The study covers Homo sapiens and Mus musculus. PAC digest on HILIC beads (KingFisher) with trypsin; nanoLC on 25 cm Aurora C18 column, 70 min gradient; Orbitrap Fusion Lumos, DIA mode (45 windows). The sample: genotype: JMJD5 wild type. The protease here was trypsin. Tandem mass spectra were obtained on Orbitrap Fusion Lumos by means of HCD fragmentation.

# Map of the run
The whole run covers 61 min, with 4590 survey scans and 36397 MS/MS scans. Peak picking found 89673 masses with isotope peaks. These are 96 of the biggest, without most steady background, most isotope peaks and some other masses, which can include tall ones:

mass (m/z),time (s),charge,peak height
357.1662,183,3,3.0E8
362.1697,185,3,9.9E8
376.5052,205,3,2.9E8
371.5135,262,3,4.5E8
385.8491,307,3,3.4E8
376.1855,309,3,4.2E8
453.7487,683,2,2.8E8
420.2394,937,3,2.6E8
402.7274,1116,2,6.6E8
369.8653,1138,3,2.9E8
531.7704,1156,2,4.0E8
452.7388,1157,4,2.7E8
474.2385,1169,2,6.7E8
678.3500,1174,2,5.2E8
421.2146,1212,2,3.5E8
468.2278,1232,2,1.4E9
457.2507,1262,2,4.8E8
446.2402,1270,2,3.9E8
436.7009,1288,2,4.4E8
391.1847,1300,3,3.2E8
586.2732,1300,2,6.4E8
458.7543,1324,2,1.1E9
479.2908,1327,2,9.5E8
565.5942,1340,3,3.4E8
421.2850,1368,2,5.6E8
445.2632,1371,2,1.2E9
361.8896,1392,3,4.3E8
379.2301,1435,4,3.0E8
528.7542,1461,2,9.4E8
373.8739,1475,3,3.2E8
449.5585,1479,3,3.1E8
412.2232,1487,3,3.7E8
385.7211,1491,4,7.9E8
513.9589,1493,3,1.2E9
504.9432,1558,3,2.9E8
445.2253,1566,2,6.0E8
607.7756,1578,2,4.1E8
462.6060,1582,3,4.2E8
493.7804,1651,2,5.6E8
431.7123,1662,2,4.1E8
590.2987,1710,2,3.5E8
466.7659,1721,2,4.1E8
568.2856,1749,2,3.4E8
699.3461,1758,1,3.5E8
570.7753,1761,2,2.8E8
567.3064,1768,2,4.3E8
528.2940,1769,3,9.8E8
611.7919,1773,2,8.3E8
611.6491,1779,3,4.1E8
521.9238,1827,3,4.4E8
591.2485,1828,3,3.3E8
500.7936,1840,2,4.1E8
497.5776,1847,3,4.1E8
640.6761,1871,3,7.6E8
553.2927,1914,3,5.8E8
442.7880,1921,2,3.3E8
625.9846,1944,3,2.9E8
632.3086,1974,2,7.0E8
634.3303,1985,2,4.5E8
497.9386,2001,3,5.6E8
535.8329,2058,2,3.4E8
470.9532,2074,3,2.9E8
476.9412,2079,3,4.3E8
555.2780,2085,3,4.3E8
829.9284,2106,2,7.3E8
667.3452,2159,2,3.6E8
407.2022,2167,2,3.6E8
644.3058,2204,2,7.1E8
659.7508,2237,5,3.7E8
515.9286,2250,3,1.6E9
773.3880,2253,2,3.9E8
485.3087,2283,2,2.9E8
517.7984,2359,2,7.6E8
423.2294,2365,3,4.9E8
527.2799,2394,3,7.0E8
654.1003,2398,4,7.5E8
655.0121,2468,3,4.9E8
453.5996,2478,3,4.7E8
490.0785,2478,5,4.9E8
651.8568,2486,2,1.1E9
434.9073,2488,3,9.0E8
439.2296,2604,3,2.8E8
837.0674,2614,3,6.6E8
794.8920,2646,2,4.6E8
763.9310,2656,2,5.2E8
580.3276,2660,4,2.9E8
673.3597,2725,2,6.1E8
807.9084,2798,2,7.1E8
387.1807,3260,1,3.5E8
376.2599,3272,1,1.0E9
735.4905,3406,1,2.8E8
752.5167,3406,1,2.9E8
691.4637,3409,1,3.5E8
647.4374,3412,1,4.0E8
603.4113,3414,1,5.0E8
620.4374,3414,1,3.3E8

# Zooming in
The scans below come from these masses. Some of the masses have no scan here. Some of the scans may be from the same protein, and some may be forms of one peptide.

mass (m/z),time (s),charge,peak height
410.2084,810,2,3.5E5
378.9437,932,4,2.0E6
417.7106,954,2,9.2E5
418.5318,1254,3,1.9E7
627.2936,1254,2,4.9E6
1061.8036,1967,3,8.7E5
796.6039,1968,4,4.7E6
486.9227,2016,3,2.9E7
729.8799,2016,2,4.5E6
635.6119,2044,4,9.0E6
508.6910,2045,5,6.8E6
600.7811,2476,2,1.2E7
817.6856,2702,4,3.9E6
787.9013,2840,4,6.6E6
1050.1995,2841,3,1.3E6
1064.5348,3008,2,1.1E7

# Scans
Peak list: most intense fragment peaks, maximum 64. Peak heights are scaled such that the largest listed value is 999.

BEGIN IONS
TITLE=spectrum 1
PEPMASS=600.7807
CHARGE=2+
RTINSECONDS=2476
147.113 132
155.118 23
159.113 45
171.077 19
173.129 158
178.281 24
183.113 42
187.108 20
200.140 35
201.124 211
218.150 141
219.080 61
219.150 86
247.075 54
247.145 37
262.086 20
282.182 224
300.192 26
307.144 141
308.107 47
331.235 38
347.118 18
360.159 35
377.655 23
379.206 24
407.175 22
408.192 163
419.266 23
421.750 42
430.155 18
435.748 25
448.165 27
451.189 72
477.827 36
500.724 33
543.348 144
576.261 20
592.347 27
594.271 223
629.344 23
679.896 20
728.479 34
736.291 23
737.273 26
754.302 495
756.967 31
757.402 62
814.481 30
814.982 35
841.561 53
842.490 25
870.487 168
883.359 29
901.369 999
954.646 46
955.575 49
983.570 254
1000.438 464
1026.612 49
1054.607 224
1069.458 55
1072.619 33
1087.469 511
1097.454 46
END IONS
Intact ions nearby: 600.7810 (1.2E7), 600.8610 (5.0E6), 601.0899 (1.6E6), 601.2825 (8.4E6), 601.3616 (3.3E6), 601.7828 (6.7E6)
Best candidate: LSVFC[+57.0215]WTC[+57.0215]K
Est. probability: 99%
From: E3 ubiquitin-protein ligase TRIM37 (TRIM37, O94972)
Matched peaks: 147.113 y1 | 307.144 y2 | 408.192 y3 | 594.271 y4 | 754.302 y5 | 377.655 y5++ | 901.369 y6 | 451.189 y6++ | 1000.438 y7 | 500.724 y7++ | 1087.469 y8 | 201.124 b2 | 300.192 b3 | 576.261 y4-H2O | 736.291 y5-H2O | 737.273 y5-NH3 | 883.359 y6-H2O | 1069.458 y8-H2O | 183.113 b2-H2O | 282.182 b3-H2O | 173.129 a2 | 159.113 int(SV-CO) | 187.108 int(SV) | 219.150 int(VF-CO) | 247.145 int(VF) | 262.086 int(TC[+57.0215]) | 308.107 int(FC[+57.0215]) | 347.118 int(C[+57.0215]W) | 407.175 int(VFC[+57.0215]) | 430.155 int(C[+57.0215]WT-H2O) | 448.165 int(C[+57.0215]WT)

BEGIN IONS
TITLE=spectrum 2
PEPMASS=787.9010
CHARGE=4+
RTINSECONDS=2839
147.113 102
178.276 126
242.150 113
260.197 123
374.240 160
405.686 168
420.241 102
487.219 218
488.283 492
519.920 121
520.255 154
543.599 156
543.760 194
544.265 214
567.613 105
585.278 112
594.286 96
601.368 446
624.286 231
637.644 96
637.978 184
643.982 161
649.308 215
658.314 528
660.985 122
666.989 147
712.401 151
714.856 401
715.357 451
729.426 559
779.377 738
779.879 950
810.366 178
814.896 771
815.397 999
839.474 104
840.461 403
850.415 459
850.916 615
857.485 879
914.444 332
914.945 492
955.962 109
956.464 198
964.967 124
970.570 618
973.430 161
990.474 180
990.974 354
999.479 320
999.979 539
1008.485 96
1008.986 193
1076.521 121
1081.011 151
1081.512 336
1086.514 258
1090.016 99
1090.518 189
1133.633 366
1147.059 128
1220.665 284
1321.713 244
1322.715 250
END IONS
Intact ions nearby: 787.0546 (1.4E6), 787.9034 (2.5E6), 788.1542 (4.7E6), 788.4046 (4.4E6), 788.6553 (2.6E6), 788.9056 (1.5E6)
Best candidate: SRDQHWYITQLEAAQTSYIQQINNLK
Est. probability: 99%
From: E3 ubiquitin-protein ligase TRIM37 (TRIM37, O94972)
Matched peaks: 147.113 y1 | 260.197 y2 | 374.240 y3 | 488.283 y4 | 601.368 y5 | 729.426 y6 | 857.485 y7 | 970.570 y8 | 1133.633 y9 | 1220.665 y10 | 1321.713 y11 | 624.286 b5 | 810.366 b6 | 405.686 b6++ | 973.430 b7 | 1086.514 b8 | 543.760 b8++ | 594.286 b9++ | 658.314 b10++ | 714.856 b11++ | 779.377 b12++ | 519.920 b12+++ | 814.896 b13++ | 543.599 b13+++ | 850.415 b14++ | 914.444 b15++ | 964.967 b16++ | 1008.485 b17++ | 1090.016 b18++ | 712.401 y6-NH3 | 840.461 y7-NH3 | 585.278 b9-H2O++ | 649.308 b10-H2O++ | 955.962 b16-H2O++ | 999.479 b17-H2O++ | 999.979 b17-NH3++ | 1081.011 b18-H2O++ | 1081.512 b18-NH3++ | 242.150 int(QL) | 520.255 b12+++ M+1 | 544.265 b8++ M+1 | 715.357 b11++ M+1 | 779.879 b12++ M+1 | 815.397 b13++ M+1 | 850.916 b14++ M+1 | 914.945 b15++ M+1 | 956.464 b16-H2O++ M+1 | 1008.986 b17++ M+1 | 1090.518 b18++ M+1 | 1322.715 y11 M+1

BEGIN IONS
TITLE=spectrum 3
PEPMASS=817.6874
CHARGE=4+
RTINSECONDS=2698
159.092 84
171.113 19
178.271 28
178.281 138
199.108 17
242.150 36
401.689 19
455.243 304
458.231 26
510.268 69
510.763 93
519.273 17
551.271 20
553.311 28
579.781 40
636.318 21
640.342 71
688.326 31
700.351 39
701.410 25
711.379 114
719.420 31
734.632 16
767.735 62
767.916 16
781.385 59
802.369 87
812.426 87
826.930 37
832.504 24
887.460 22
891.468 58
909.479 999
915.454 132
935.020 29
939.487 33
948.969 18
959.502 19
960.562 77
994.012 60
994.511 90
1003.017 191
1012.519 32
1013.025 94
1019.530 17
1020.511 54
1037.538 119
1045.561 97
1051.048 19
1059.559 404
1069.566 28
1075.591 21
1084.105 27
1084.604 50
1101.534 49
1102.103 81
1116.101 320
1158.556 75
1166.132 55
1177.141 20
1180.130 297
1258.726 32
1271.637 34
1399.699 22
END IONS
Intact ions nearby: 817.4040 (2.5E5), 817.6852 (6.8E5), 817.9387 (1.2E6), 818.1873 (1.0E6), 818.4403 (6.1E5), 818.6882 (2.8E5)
Best candidate: DRSSIENLWGLQPRPPASLLQPTASYSRK
Est. probability: 99%
From: E3 ubiquitin-protein ligase TRIM37 (TRIM37, O94972)
Matched peaks: 553.311 y4 | 640.342 y5 | 711.379 y6 | 812.426 y7 | 909.479 y8 | 455.243 y8++ | 1037.538 y9 | 519.273 y9++ | 935.020 y17++ | 1084.105 y20++ | 1177.141 y21++ | 688.326 b6 | 802.369 b7 | 401.689 b7++ | 915.454 b8 | 458.231 b8++ | 1101.534 b9 | 551.271 b9++ | 1158.556 b10 | 579.781 b10++ | 1271.637 b11 | 636.318 b11++ | 1399.699 b12 | 700.351 b12++ | 826.930 b14++ | 959.502 b17++ | 1003.017 b18++ | 1059.559 b19++ | 1116.101 b20++ | 1180.130 b21++ | 891.468 y8-H2O | 1019.530 y9-H2O | 1020.511 y9-NH3 | 510.268 y9-H2O++ | 510.763 y9-NH3++ | 1075.591 y20-NH3++ | 994.012 b18-H2O++ | 994.511 b18-NH3++ | 1051.048 b19-NH3++ | 887.460 a8 | 171.113 int(GL) | 199.108 int(PT) | 242.150 int(LQ) | 159.092 imm. W | 1084.604 y20++ M+1

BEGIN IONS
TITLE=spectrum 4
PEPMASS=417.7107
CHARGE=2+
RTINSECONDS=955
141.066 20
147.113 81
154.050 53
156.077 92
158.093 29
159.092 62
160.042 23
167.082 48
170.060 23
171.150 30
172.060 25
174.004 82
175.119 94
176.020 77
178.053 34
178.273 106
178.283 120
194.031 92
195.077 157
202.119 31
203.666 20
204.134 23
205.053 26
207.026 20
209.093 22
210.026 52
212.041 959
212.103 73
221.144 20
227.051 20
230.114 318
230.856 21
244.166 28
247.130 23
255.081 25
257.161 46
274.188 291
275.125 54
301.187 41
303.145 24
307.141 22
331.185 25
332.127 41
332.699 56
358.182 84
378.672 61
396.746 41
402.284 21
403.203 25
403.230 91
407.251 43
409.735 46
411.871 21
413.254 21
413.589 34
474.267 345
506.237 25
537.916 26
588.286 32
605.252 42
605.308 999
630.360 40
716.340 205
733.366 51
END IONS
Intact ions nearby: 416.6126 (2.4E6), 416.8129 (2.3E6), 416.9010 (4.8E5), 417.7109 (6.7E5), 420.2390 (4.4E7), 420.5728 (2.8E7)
Best candidate: TQMAEVR
Est. probability: 99%
From: E3 ubiquitin-protein ligase TRIM37 (TRIM37, O94972)
Matched peaks: 175.119 y1 | 274.188 y2 | 403.230 y3 | 474.267 y4 | 605.308 y5 | 733.366 y6 | 230.114 b2 | 158.093 y1-NH3 | 257.161 y2-NH3 | 588.286 y5-NH3 | 716.340 y6-NH3 | 358.182 y6-H2O++ | 212.103 b2-H2O | 202.119 a2 | 332.127 int(MAE)

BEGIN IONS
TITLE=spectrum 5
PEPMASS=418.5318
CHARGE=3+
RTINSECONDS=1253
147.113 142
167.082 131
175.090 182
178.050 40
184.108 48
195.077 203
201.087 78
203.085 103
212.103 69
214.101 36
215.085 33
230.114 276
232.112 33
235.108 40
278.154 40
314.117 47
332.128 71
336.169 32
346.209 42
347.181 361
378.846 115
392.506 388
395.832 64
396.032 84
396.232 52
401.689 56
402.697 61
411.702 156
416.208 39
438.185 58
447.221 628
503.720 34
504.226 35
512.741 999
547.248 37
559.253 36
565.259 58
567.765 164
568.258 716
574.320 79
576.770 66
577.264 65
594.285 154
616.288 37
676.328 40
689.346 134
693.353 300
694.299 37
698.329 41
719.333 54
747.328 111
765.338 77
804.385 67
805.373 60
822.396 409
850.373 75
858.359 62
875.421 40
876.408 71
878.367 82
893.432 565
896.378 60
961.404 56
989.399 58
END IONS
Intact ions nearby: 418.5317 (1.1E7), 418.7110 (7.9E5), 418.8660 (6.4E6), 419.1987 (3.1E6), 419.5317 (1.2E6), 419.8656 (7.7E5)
Compared with scan 4, this peptide measures about 419.17 Da heavier. The peaks in common include that scan's b2. Shifted by that mass: scan 4's y1 to 594.285 (y4 here), y2 to 693.353 (y5 here), y3 to 822.396 (y6 here), y4 to 893.432 (y7 here).
Best candidate: TQMAEVRC[+57.0215]MK
Est. probability: 99%
From: E3 ubiquitin-protein ligase TRIM37 (TRIM37, O94972)
Matched peaks: 147.113 y1 | 278.154 y2 | 438.185 y3 | 594.285 y4 | 693.353 y5 | 347.181 y5++ | 822.396 y6 | 411.702 y6++ | 893.432 y7 | 447.221 y7++ | 512.741 y8++ | 576.770 y9++ | 230.114 b2 | 577.264 y4-NH3 | 676.328 y5-NH3 | 804.385 y6-H2O | 805.373 y6-NH3 | 402.697 y6-H2O++ | 875.421 y7-H2O | 876.408 y7-NH3 | 504.226 y8-NH3++ | 567.765 y9-H2O++ | 568.258 y9-NH3++ | 212.103 b2-H2O | 175.090 int(MA-CO) | 201.087 int(AE) | 203.085 int(MA) | 314.117 int(MAE-H2O) | 332.128 int(MAE) | 416.208 int(VRC[+57.0215]) | 547.248 int(VRC[+57.0215]M)

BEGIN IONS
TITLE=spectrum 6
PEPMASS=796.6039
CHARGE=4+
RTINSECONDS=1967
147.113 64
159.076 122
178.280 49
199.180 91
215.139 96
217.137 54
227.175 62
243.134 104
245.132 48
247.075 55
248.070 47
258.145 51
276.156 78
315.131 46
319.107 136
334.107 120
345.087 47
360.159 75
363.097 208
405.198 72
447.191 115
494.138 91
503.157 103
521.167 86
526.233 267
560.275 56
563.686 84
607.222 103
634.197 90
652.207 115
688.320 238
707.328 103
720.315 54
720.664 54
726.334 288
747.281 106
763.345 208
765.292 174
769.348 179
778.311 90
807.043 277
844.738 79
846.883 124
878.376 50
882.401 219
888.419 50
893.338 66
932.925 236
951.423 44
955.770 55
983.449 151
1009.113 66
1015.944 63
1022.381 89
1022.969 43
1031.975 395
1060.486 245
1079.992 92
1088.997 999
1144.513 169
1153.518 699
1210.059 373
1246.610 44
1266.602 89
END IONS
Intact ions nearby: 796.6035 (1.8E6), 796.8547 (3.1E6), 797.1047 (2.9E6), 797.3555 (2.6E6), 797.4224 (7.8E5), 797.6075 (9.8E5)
Best candidate: SAC[+57.0215]SDMLLEGGPTTASVREAKEDEEDEEK
Est. probability: 99%
From: E3 ubiquitin-protein ligase TRIM37 (TRIM37, O94972)
Matched peaks: 147.113 y1 | 276.156 y2 | 405.198 y3 | 778.311 y6 | 893.338 y7 | 1022.381 y8 | 846.883 y14++ | 882.401 y15++ | 932.925 y16++ | 983.449 y17++ | 1031.975 y18++ | 688.320 y18+++ | 1060.486 y19++ | 707.328 y19+++ | 1088.997 y20++ | 726.334 y20+++ | 1153.518 y21++ | 769.348 y21+++ | 1210.059 y22++ | 807.043 y22+++ | 1266.602 y23++ | 844.738 y23+++ | 888.419 y24+++ | 955.770 y26+++ | 1009.113 y27+++ | 159.076 b2 | 319.107 b3 | 521.167 b5 | 652.207 b6 | 765.292 b7 | 878.376 b8 | 258.145 y2-H2O | 1022.969 y18-H2O++ | 1079.992 y20-H2O++ | 1144.513 y21-H2O++ | 503.157 b5-H2O | 634.197 b6-H2O | 747.281 b7-H2O | 199.180 int(LL-CO) | 215.139 int(LE-CO) | 217.137 int(ML-CO) | 227.175 int(LL) | 243.134 int(LE) | 245.132 int(ML) | 247.075 int(DM) | 248.070 int(C[+57.0215]S) | 334.107 int(SDM) | 345.087 int(C[+57.0215]SD-H2O) | 360.159 int(DML) | 363.097 int(C[+57.0215]SD) | 447.191 int(SDML) | 494.138 int(C[+57.0215]SDM)

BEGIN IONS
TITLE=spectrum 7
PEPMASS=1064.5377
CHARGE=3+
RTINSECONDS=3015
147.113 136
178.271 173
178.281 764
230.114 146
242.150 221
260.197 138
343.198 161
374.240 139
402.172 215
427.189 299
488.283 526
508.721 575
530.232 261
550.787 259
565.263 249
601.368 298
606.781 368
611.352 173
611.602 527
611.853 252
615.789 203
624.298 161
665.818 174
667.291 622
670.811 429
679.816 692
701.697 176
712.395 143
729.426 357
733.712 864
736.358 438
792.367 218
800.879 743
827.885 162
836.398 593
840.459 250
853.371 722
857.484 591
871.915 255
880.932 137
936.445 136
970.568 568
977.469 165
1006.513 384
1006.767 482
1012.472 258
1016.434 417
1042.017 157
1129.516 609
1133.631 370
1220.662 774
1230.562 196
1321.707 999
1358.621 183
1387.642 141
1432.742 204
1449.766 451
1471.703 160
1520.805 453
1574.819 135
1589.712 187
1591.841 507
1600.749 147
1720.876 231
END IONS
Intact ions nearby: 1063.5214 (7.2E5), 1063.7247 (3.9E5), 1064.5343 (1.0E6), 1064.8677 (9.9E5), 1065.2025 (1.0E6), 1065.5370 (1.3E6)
Compared with scan 2, the neutral mass is about 43.02 Da heavier. Shared peaks include scan 2's y4, y5, y6, y7, y8, y9, y10 and y11. Moved by the same mass, divided by the ion's charge: that scan's b5 to 667.291, b6 to 853.371, b6++ to 427.189, b7 to 1016.434, b8 to 1129.516.
Best candidate: [+43.0058]-SRDQHWYITQLEAAQTSYIQQINNLK
Est. probability: 85%
From: E3 ubiquitin-protein ligase TRIM37 (TRIM37, O94972)
Matched peaks: 147.113 y1 | 260.197 y2 | 374.240 y3 | 488.283 y4 | 601.368 y5 | 729.426 y6 | 857.484 y7 | 970.568 y8 | 1133.631 y9 | 1220.662 y10 | 1321.707 y11 | 1449.766 y12 | 1520.805 y13 | 1591.841 y14 | 1720.876 y15 | 402.172 b3 | 530.232 b4 | 667.291 b5 | 853.371 b6 | 427.189 b6++ | 1016.434 b7 | 508.721 b7++ | 1129.516 b8 | 565.263 b8++ | 1230.562 b9 | 615.789 b9++ | 1358.621 b10 | 679.816 b10++ | 1471.703 b11 | 736.358 b11++ | 1600.749 b12 | 800.879 b12++ | 836.398 b13++ | 871.915 b14++ | 712.395 y6-NH3 | 840.459 y7-NH3 | 1432.742 y12-NH3 | 1574.819 y14-NH3 | 606.781 b9-H2O++ | 670.811 b10-H2O++ | 792.367 b12-NH3++ | 827.885 b13-NH3++ | 977.469 b16-H2O++ | 230.114 int(TQ) | 242.150 int(QL) | 343.198 int(ITQ)

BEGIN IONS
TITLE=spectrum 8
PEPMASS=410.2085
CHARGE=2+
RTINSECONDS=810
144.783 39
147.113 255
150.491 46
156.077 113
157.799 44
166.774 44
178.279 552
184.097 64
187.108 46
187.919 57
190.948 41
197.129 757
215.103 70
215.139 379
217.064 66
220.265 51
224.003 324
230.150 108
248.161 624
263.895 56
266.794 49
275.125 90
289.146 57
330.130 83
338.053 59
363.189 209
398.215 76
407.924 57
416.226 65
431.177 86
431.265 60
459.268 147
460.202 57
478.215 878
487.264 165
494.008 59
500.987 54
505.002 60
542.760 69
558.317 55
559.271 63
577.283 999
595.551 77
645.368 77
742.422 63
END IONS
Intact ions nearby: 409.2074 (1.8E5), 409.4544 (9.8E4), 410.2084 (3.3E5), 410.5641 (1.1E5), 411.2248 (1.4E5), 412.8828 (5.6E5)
Best candidate: EIVDDTK
Est. probability: 98%
From: Box C/D snoRNA protein 1 (ZNHIT6, Q9NWK9)
Matched peaks: 147.113 y1 | 248.161 y2 | 363.189 y3 | 478.215 y4 | 577.283 y5 | 289.146 y5++ | 230.150 y2-H2O | 460.202 y4-H2O | 559.271 y5-H2O | 215.139 a2 | 187.108 int(VD-CO) | 215.103 int(VD) | 330.130 int(VDD) | 431.177 int(VDDT)

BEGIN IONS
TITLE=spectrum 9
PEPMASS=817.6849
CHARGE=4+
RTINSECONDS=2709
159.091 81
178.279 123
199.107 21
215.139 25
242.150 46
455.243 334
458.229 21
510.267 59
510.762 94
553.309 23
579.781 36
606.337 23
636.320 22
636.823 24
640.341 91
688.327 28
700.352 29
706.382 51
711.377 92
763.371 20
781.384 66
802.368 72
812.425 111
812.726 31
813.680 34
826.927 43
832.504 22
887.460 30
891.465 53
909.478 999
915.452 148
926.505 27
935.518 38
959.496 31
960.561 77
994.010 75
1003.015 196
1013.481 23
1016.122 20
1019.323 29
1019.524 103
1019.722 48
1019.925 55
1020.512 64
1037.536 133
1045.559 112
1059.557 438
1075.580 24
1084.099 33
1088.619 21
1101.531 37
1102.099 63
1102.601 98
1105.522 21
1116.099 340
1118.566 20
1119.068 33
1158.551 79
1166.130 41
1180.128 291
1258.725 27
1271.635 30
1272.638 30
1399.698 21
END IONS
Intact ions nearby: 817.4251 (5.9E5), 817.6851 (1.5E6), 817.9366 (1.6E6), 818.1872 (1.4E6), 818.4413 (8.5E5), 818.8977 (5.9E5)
The same precursor as scan 3 and at about the same time. Shared peaks include scan 3's y4, y5, y6, y7, y8, y8++, y9 and y20++.
Best candidate: DRSSIENLWGLQPRPPASLLQPTASYSRK
Est. probability: 99%
From: E3 ubiquitin-protein ligase TRIM37 (TRIM37, O94972)
Matched peaks: 553.309 y4 | 640.341 y5 | 711.377 y6 | 812.425 y7 | 909.478 y8 | 455.243 y8++ | 1037.536 y9 | 1084.099 y20++ | 688.327 b6 | 802.368 b7 | 915.452 b8 | 458.229 b8++ | 1101.531 b9 | 1158.551 b10 | 579.781 b10++ | 1271.635 b11 | 636.320 b11++ | 1399.698 b12 | 700.352 b12++ | 826.927 b14++ | 959.496 b17++ | 1003.015 b18++ | 1059.557 b19++ | 1116.099 b20++ | 1180.128 b21++ | 891.465 y8-H2O | 1019.524 y9-H2O | 1020.512 y9-NH3 | 510.267 y9-H2O++ | 510.762 y9-NH3++ | 926.505 y17-NH3++ | 1075.580 y20-NH3++ | 994.010 b18-H2O++ | 887.460 a8 | 199.107 int(PT) | 242.150 int(LQ) | 606.337 int(PRPPAS) | 159.091 imm. W | 636.823 b11++ M+1 | 1272.638 b11 M+1

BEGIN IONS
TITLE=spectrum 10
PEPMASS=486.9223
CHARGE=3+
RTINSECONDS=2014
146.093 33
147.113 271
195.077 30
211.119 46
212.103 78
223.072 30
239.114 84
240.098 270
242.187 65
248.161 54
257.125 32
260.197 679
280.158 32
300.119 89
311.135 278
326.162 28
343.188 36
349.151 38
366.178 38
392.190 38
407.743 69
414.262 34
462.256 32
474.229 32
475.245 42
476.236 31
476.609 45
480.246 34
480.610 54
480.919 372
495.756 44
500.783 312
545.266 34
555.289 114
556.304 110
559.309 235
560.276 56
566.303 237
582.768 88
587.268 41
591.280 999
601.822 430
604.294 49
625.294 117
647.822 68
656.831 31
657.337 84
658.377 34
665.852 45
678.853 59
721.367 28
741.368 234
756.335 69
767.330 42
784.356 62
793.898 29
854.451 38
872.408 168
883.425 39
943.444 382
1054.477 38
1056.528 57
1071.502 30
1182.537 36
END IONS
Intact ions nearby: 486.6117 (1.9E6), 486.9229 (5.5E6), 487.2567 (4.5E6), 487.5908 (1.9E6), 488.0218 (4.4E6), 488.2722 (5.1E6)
Best candidate: QQAMWRVPSDLK
Est. probability: 99%
From: E3 ubiquitin-protein ligase TRIM37 (TRIM37, O94972)
Matched peaks: 147.113 y1 | 260.197 y2 | 462.256 y4 | 559.309 y5 | 280.158 y5++ | 658.377 y6 | 407.743 y7++ | 500.783 y8++ | 566.303 y9++ | 601.822 y10++ | 665.852 y11++ | 257.125 b2 | 656.831 b11++ | 242.187 y2-H2O | 657.337 y11-NH3++ | 239.114 b2-H2O | 240.098 b2-NH3 | 311.135 b3-NH3 | 784.356 b6-NH3 | 392.190 b6-H2O++ | 883.425 b7-NH3 | 1182.537 b10-NH3 | 591.280 b10-H2O++ | 647.822 b11-H2O++ | 480.919 precursor-H2O+++ | 300.119 int(PSD) | 343.188 int(WR) | 474.229 int(MWR) | 545.266 int(AMWR)

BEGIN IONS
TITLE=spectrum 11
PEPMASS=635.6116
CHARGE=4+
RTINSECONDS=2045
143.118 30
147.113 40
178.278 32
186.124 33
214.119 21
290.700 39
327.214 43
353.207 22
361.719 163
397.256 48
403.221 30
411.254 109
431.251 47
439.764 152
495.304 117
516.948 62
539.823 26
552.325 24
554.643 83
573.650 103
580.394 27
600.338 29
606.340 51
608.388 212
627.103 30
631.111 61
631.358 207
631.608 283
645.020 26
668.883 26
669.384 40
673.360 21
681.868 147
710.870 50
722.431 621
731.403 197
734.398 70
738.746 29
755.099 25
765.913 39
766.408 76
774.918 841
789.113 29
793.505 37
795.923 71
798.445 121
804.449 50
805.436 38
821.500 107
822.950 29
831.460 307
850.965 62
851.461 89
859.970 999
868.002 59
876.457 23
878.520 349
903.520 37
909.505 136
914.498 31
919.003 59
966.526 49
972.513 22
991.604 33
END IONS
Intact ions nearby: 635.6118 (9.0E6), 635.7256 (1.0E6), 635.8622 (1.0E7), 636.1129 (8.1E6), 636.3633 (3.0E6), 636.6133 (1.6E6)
Best candidate: GIRPAINVGLSVSRVGSAAQTRAMK
Est. probability: 99%
From: ATP synthase F(1) complex subunit alpha, mitochondrial (ATP5F1A, P25705)
Matched peaks: 147.113 y1 | 606.340 y5 | 734.398 y6 | 805.436 y7 | 403.221 y7++ | 681.868 y13++ | 731.403 y14++ | 774.918 y15++ | 516.948 y15+++ | 831.460 y16++ | 554.643 y16+++ | 859.970 y17++ | 573.650 y17+++ | 909.505 y18++ | 966.526 y19++ | 327.214 b3 | 495.304 b5 | 608.388 b6 | 722.431 b7 | 361.719 b7++ | 821.500 b8 | 411.254 b8++ | 878.520 b9 | 439.764 b9++ | 991.604 b10 | 539.823 b11++ | 868.002 b18++ | 903.520 b19++ | 798.445 b24+++ | 673.360 y13-NH3++ | 765.913 y15-H2O++ | 766.408 y15-NH3++ | 822.950 y16-NH3++ | 850.965 y17-H2O++ | 851.461 y17-NH3++ | 353.207 b7-NH3++ | 431.251 b9-NH3++ | 143.118 a2 | 580.394 a6 | 793.505 a8 | 631.111 precursor-H2O++++ | 631.358 precursor-NH3++++ | 186.124 int(NV-CO) | 214.119 int(NV) | 631.608 precursor-NH3++++ M+1

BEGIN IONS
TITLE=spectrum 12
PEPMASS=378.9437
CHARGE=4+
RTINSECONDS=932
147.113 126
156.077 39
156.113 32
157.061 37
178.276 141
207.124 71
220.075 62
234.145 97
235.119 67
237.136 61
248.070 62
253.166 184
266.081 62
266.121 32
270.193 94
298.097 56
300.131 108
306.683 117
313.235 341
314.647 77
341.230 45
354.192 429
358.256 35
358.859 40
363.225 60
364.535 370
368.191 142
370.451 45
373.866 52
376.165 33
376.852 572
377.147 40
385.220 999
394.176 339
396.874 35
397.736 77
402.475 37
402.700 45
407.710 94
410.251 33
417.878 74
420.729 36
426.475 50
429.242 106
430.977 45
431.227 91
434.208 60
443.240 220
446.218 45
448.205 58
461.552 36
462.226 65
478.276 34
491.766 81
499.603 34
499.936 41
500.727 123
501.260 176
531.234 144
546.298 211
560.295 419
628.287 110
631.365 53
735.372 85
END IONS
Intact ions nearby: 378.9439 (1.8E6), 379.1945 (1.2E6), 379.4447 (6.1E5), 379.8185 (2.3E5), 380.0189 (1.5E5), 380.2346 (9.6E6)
Best candidate: LRDARLC[+57.0215]PHC[+57.0215]SK
Est. probability: 99%
From: E3 ubiquitin-protein ligase TRIM37 (TRIM37, O94972)
Matched peaks: 147.113 y1 | 234.145 y2 | 394.176 y3 | 531.234 y4 | 266.121 y4++ | 628.287 y5 | 314.647 y5++ | 376.852 y9+++ | 270.193 b2 | 385.220 b3 | 306.683 b5++ | 363.225 b6++ | 443.240 b7++ | 491.766 b8++ | 560.295 b9++ | 373.866 b9+++ | 376.165 y3-H2O | 377.147 y3-NH3 | 253.166 b2-NH3 | 368.191 b3-NH3 | 207.124 int(PH-CO) | 220.075 int(C[+57.0215]S-CO) | 235.119 int(PH) | 248.070 int(C[+57.0215]S) | 298.097 int(HC[+57.0215]) | 341.230 int(ARL) | 501.260 int(ARLC[+57.0215])

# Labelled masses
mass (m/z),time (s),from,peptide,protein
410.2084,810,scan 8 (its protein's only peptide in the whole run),EIVDDTK,ZNHIT6 (rests on one peptide)
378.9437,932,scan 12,LRDARLC[+57.0215]PHC[+57.0215]SK,TRIM37
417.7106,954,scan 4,TQMAEVR,TRIM37
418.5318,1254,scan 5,TQMAEVRC[+57.0215]MK,TRIM37
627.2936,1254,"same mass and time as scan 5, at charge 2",TQMAEVRC[+57.0215]MK,TRIM37
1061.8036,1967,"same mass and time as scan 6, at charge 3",SAC[+57.0215]SDMLLEGGPTTASVREAKEDEEDEEK,TRIM37
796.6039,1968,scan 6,SAC[+57.0215]SDMLLEGGPTTASVREAKEDEEDEEK,TRIM37
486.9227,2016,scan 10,QQAMWRVPSDLK,TRIM37
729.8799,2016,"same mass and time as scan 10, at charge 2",QQAMWRVPSDLK,TRIM37
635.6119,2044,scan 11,GIRPAINVGLSVSRVGSAAQTRAMK,ATP5F1A
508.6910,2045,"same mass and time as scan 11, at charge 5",GIRPAINVGLSVSRVGSAAQTRAMK,ATP5F1A
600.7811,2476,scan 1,LSVFC[+57.0215]WTC[+57.0215]K,TRIM37
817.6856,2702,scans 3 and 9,DRSSIENLWGLQPRPPASLLQPTASYSRK,TRIM37
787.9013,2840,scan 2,SRDQHWYITQLEAAQTSYIQQINNLK,TRIM37
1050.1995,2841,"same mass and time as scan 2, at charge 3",SRDQHWYITQLEAAQTSYIQQINNLK,TRIM37
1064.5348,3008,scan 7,[+43.0058]-SRDQHWYITQLEAAQTSYIQQINNLK,TRIM37

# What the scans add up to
- Scans 1, 2, 3, 4, 5, 6, 7, 9, 10 and 12: 8 peptides of E3 ubiquitin-protein ligase TRIM37 (TRIM37, O94972). These scans cover residues 22-33, 102-110, 412-437, 475-503, 627-655, 662-673 and 680-689 of its 964 residues.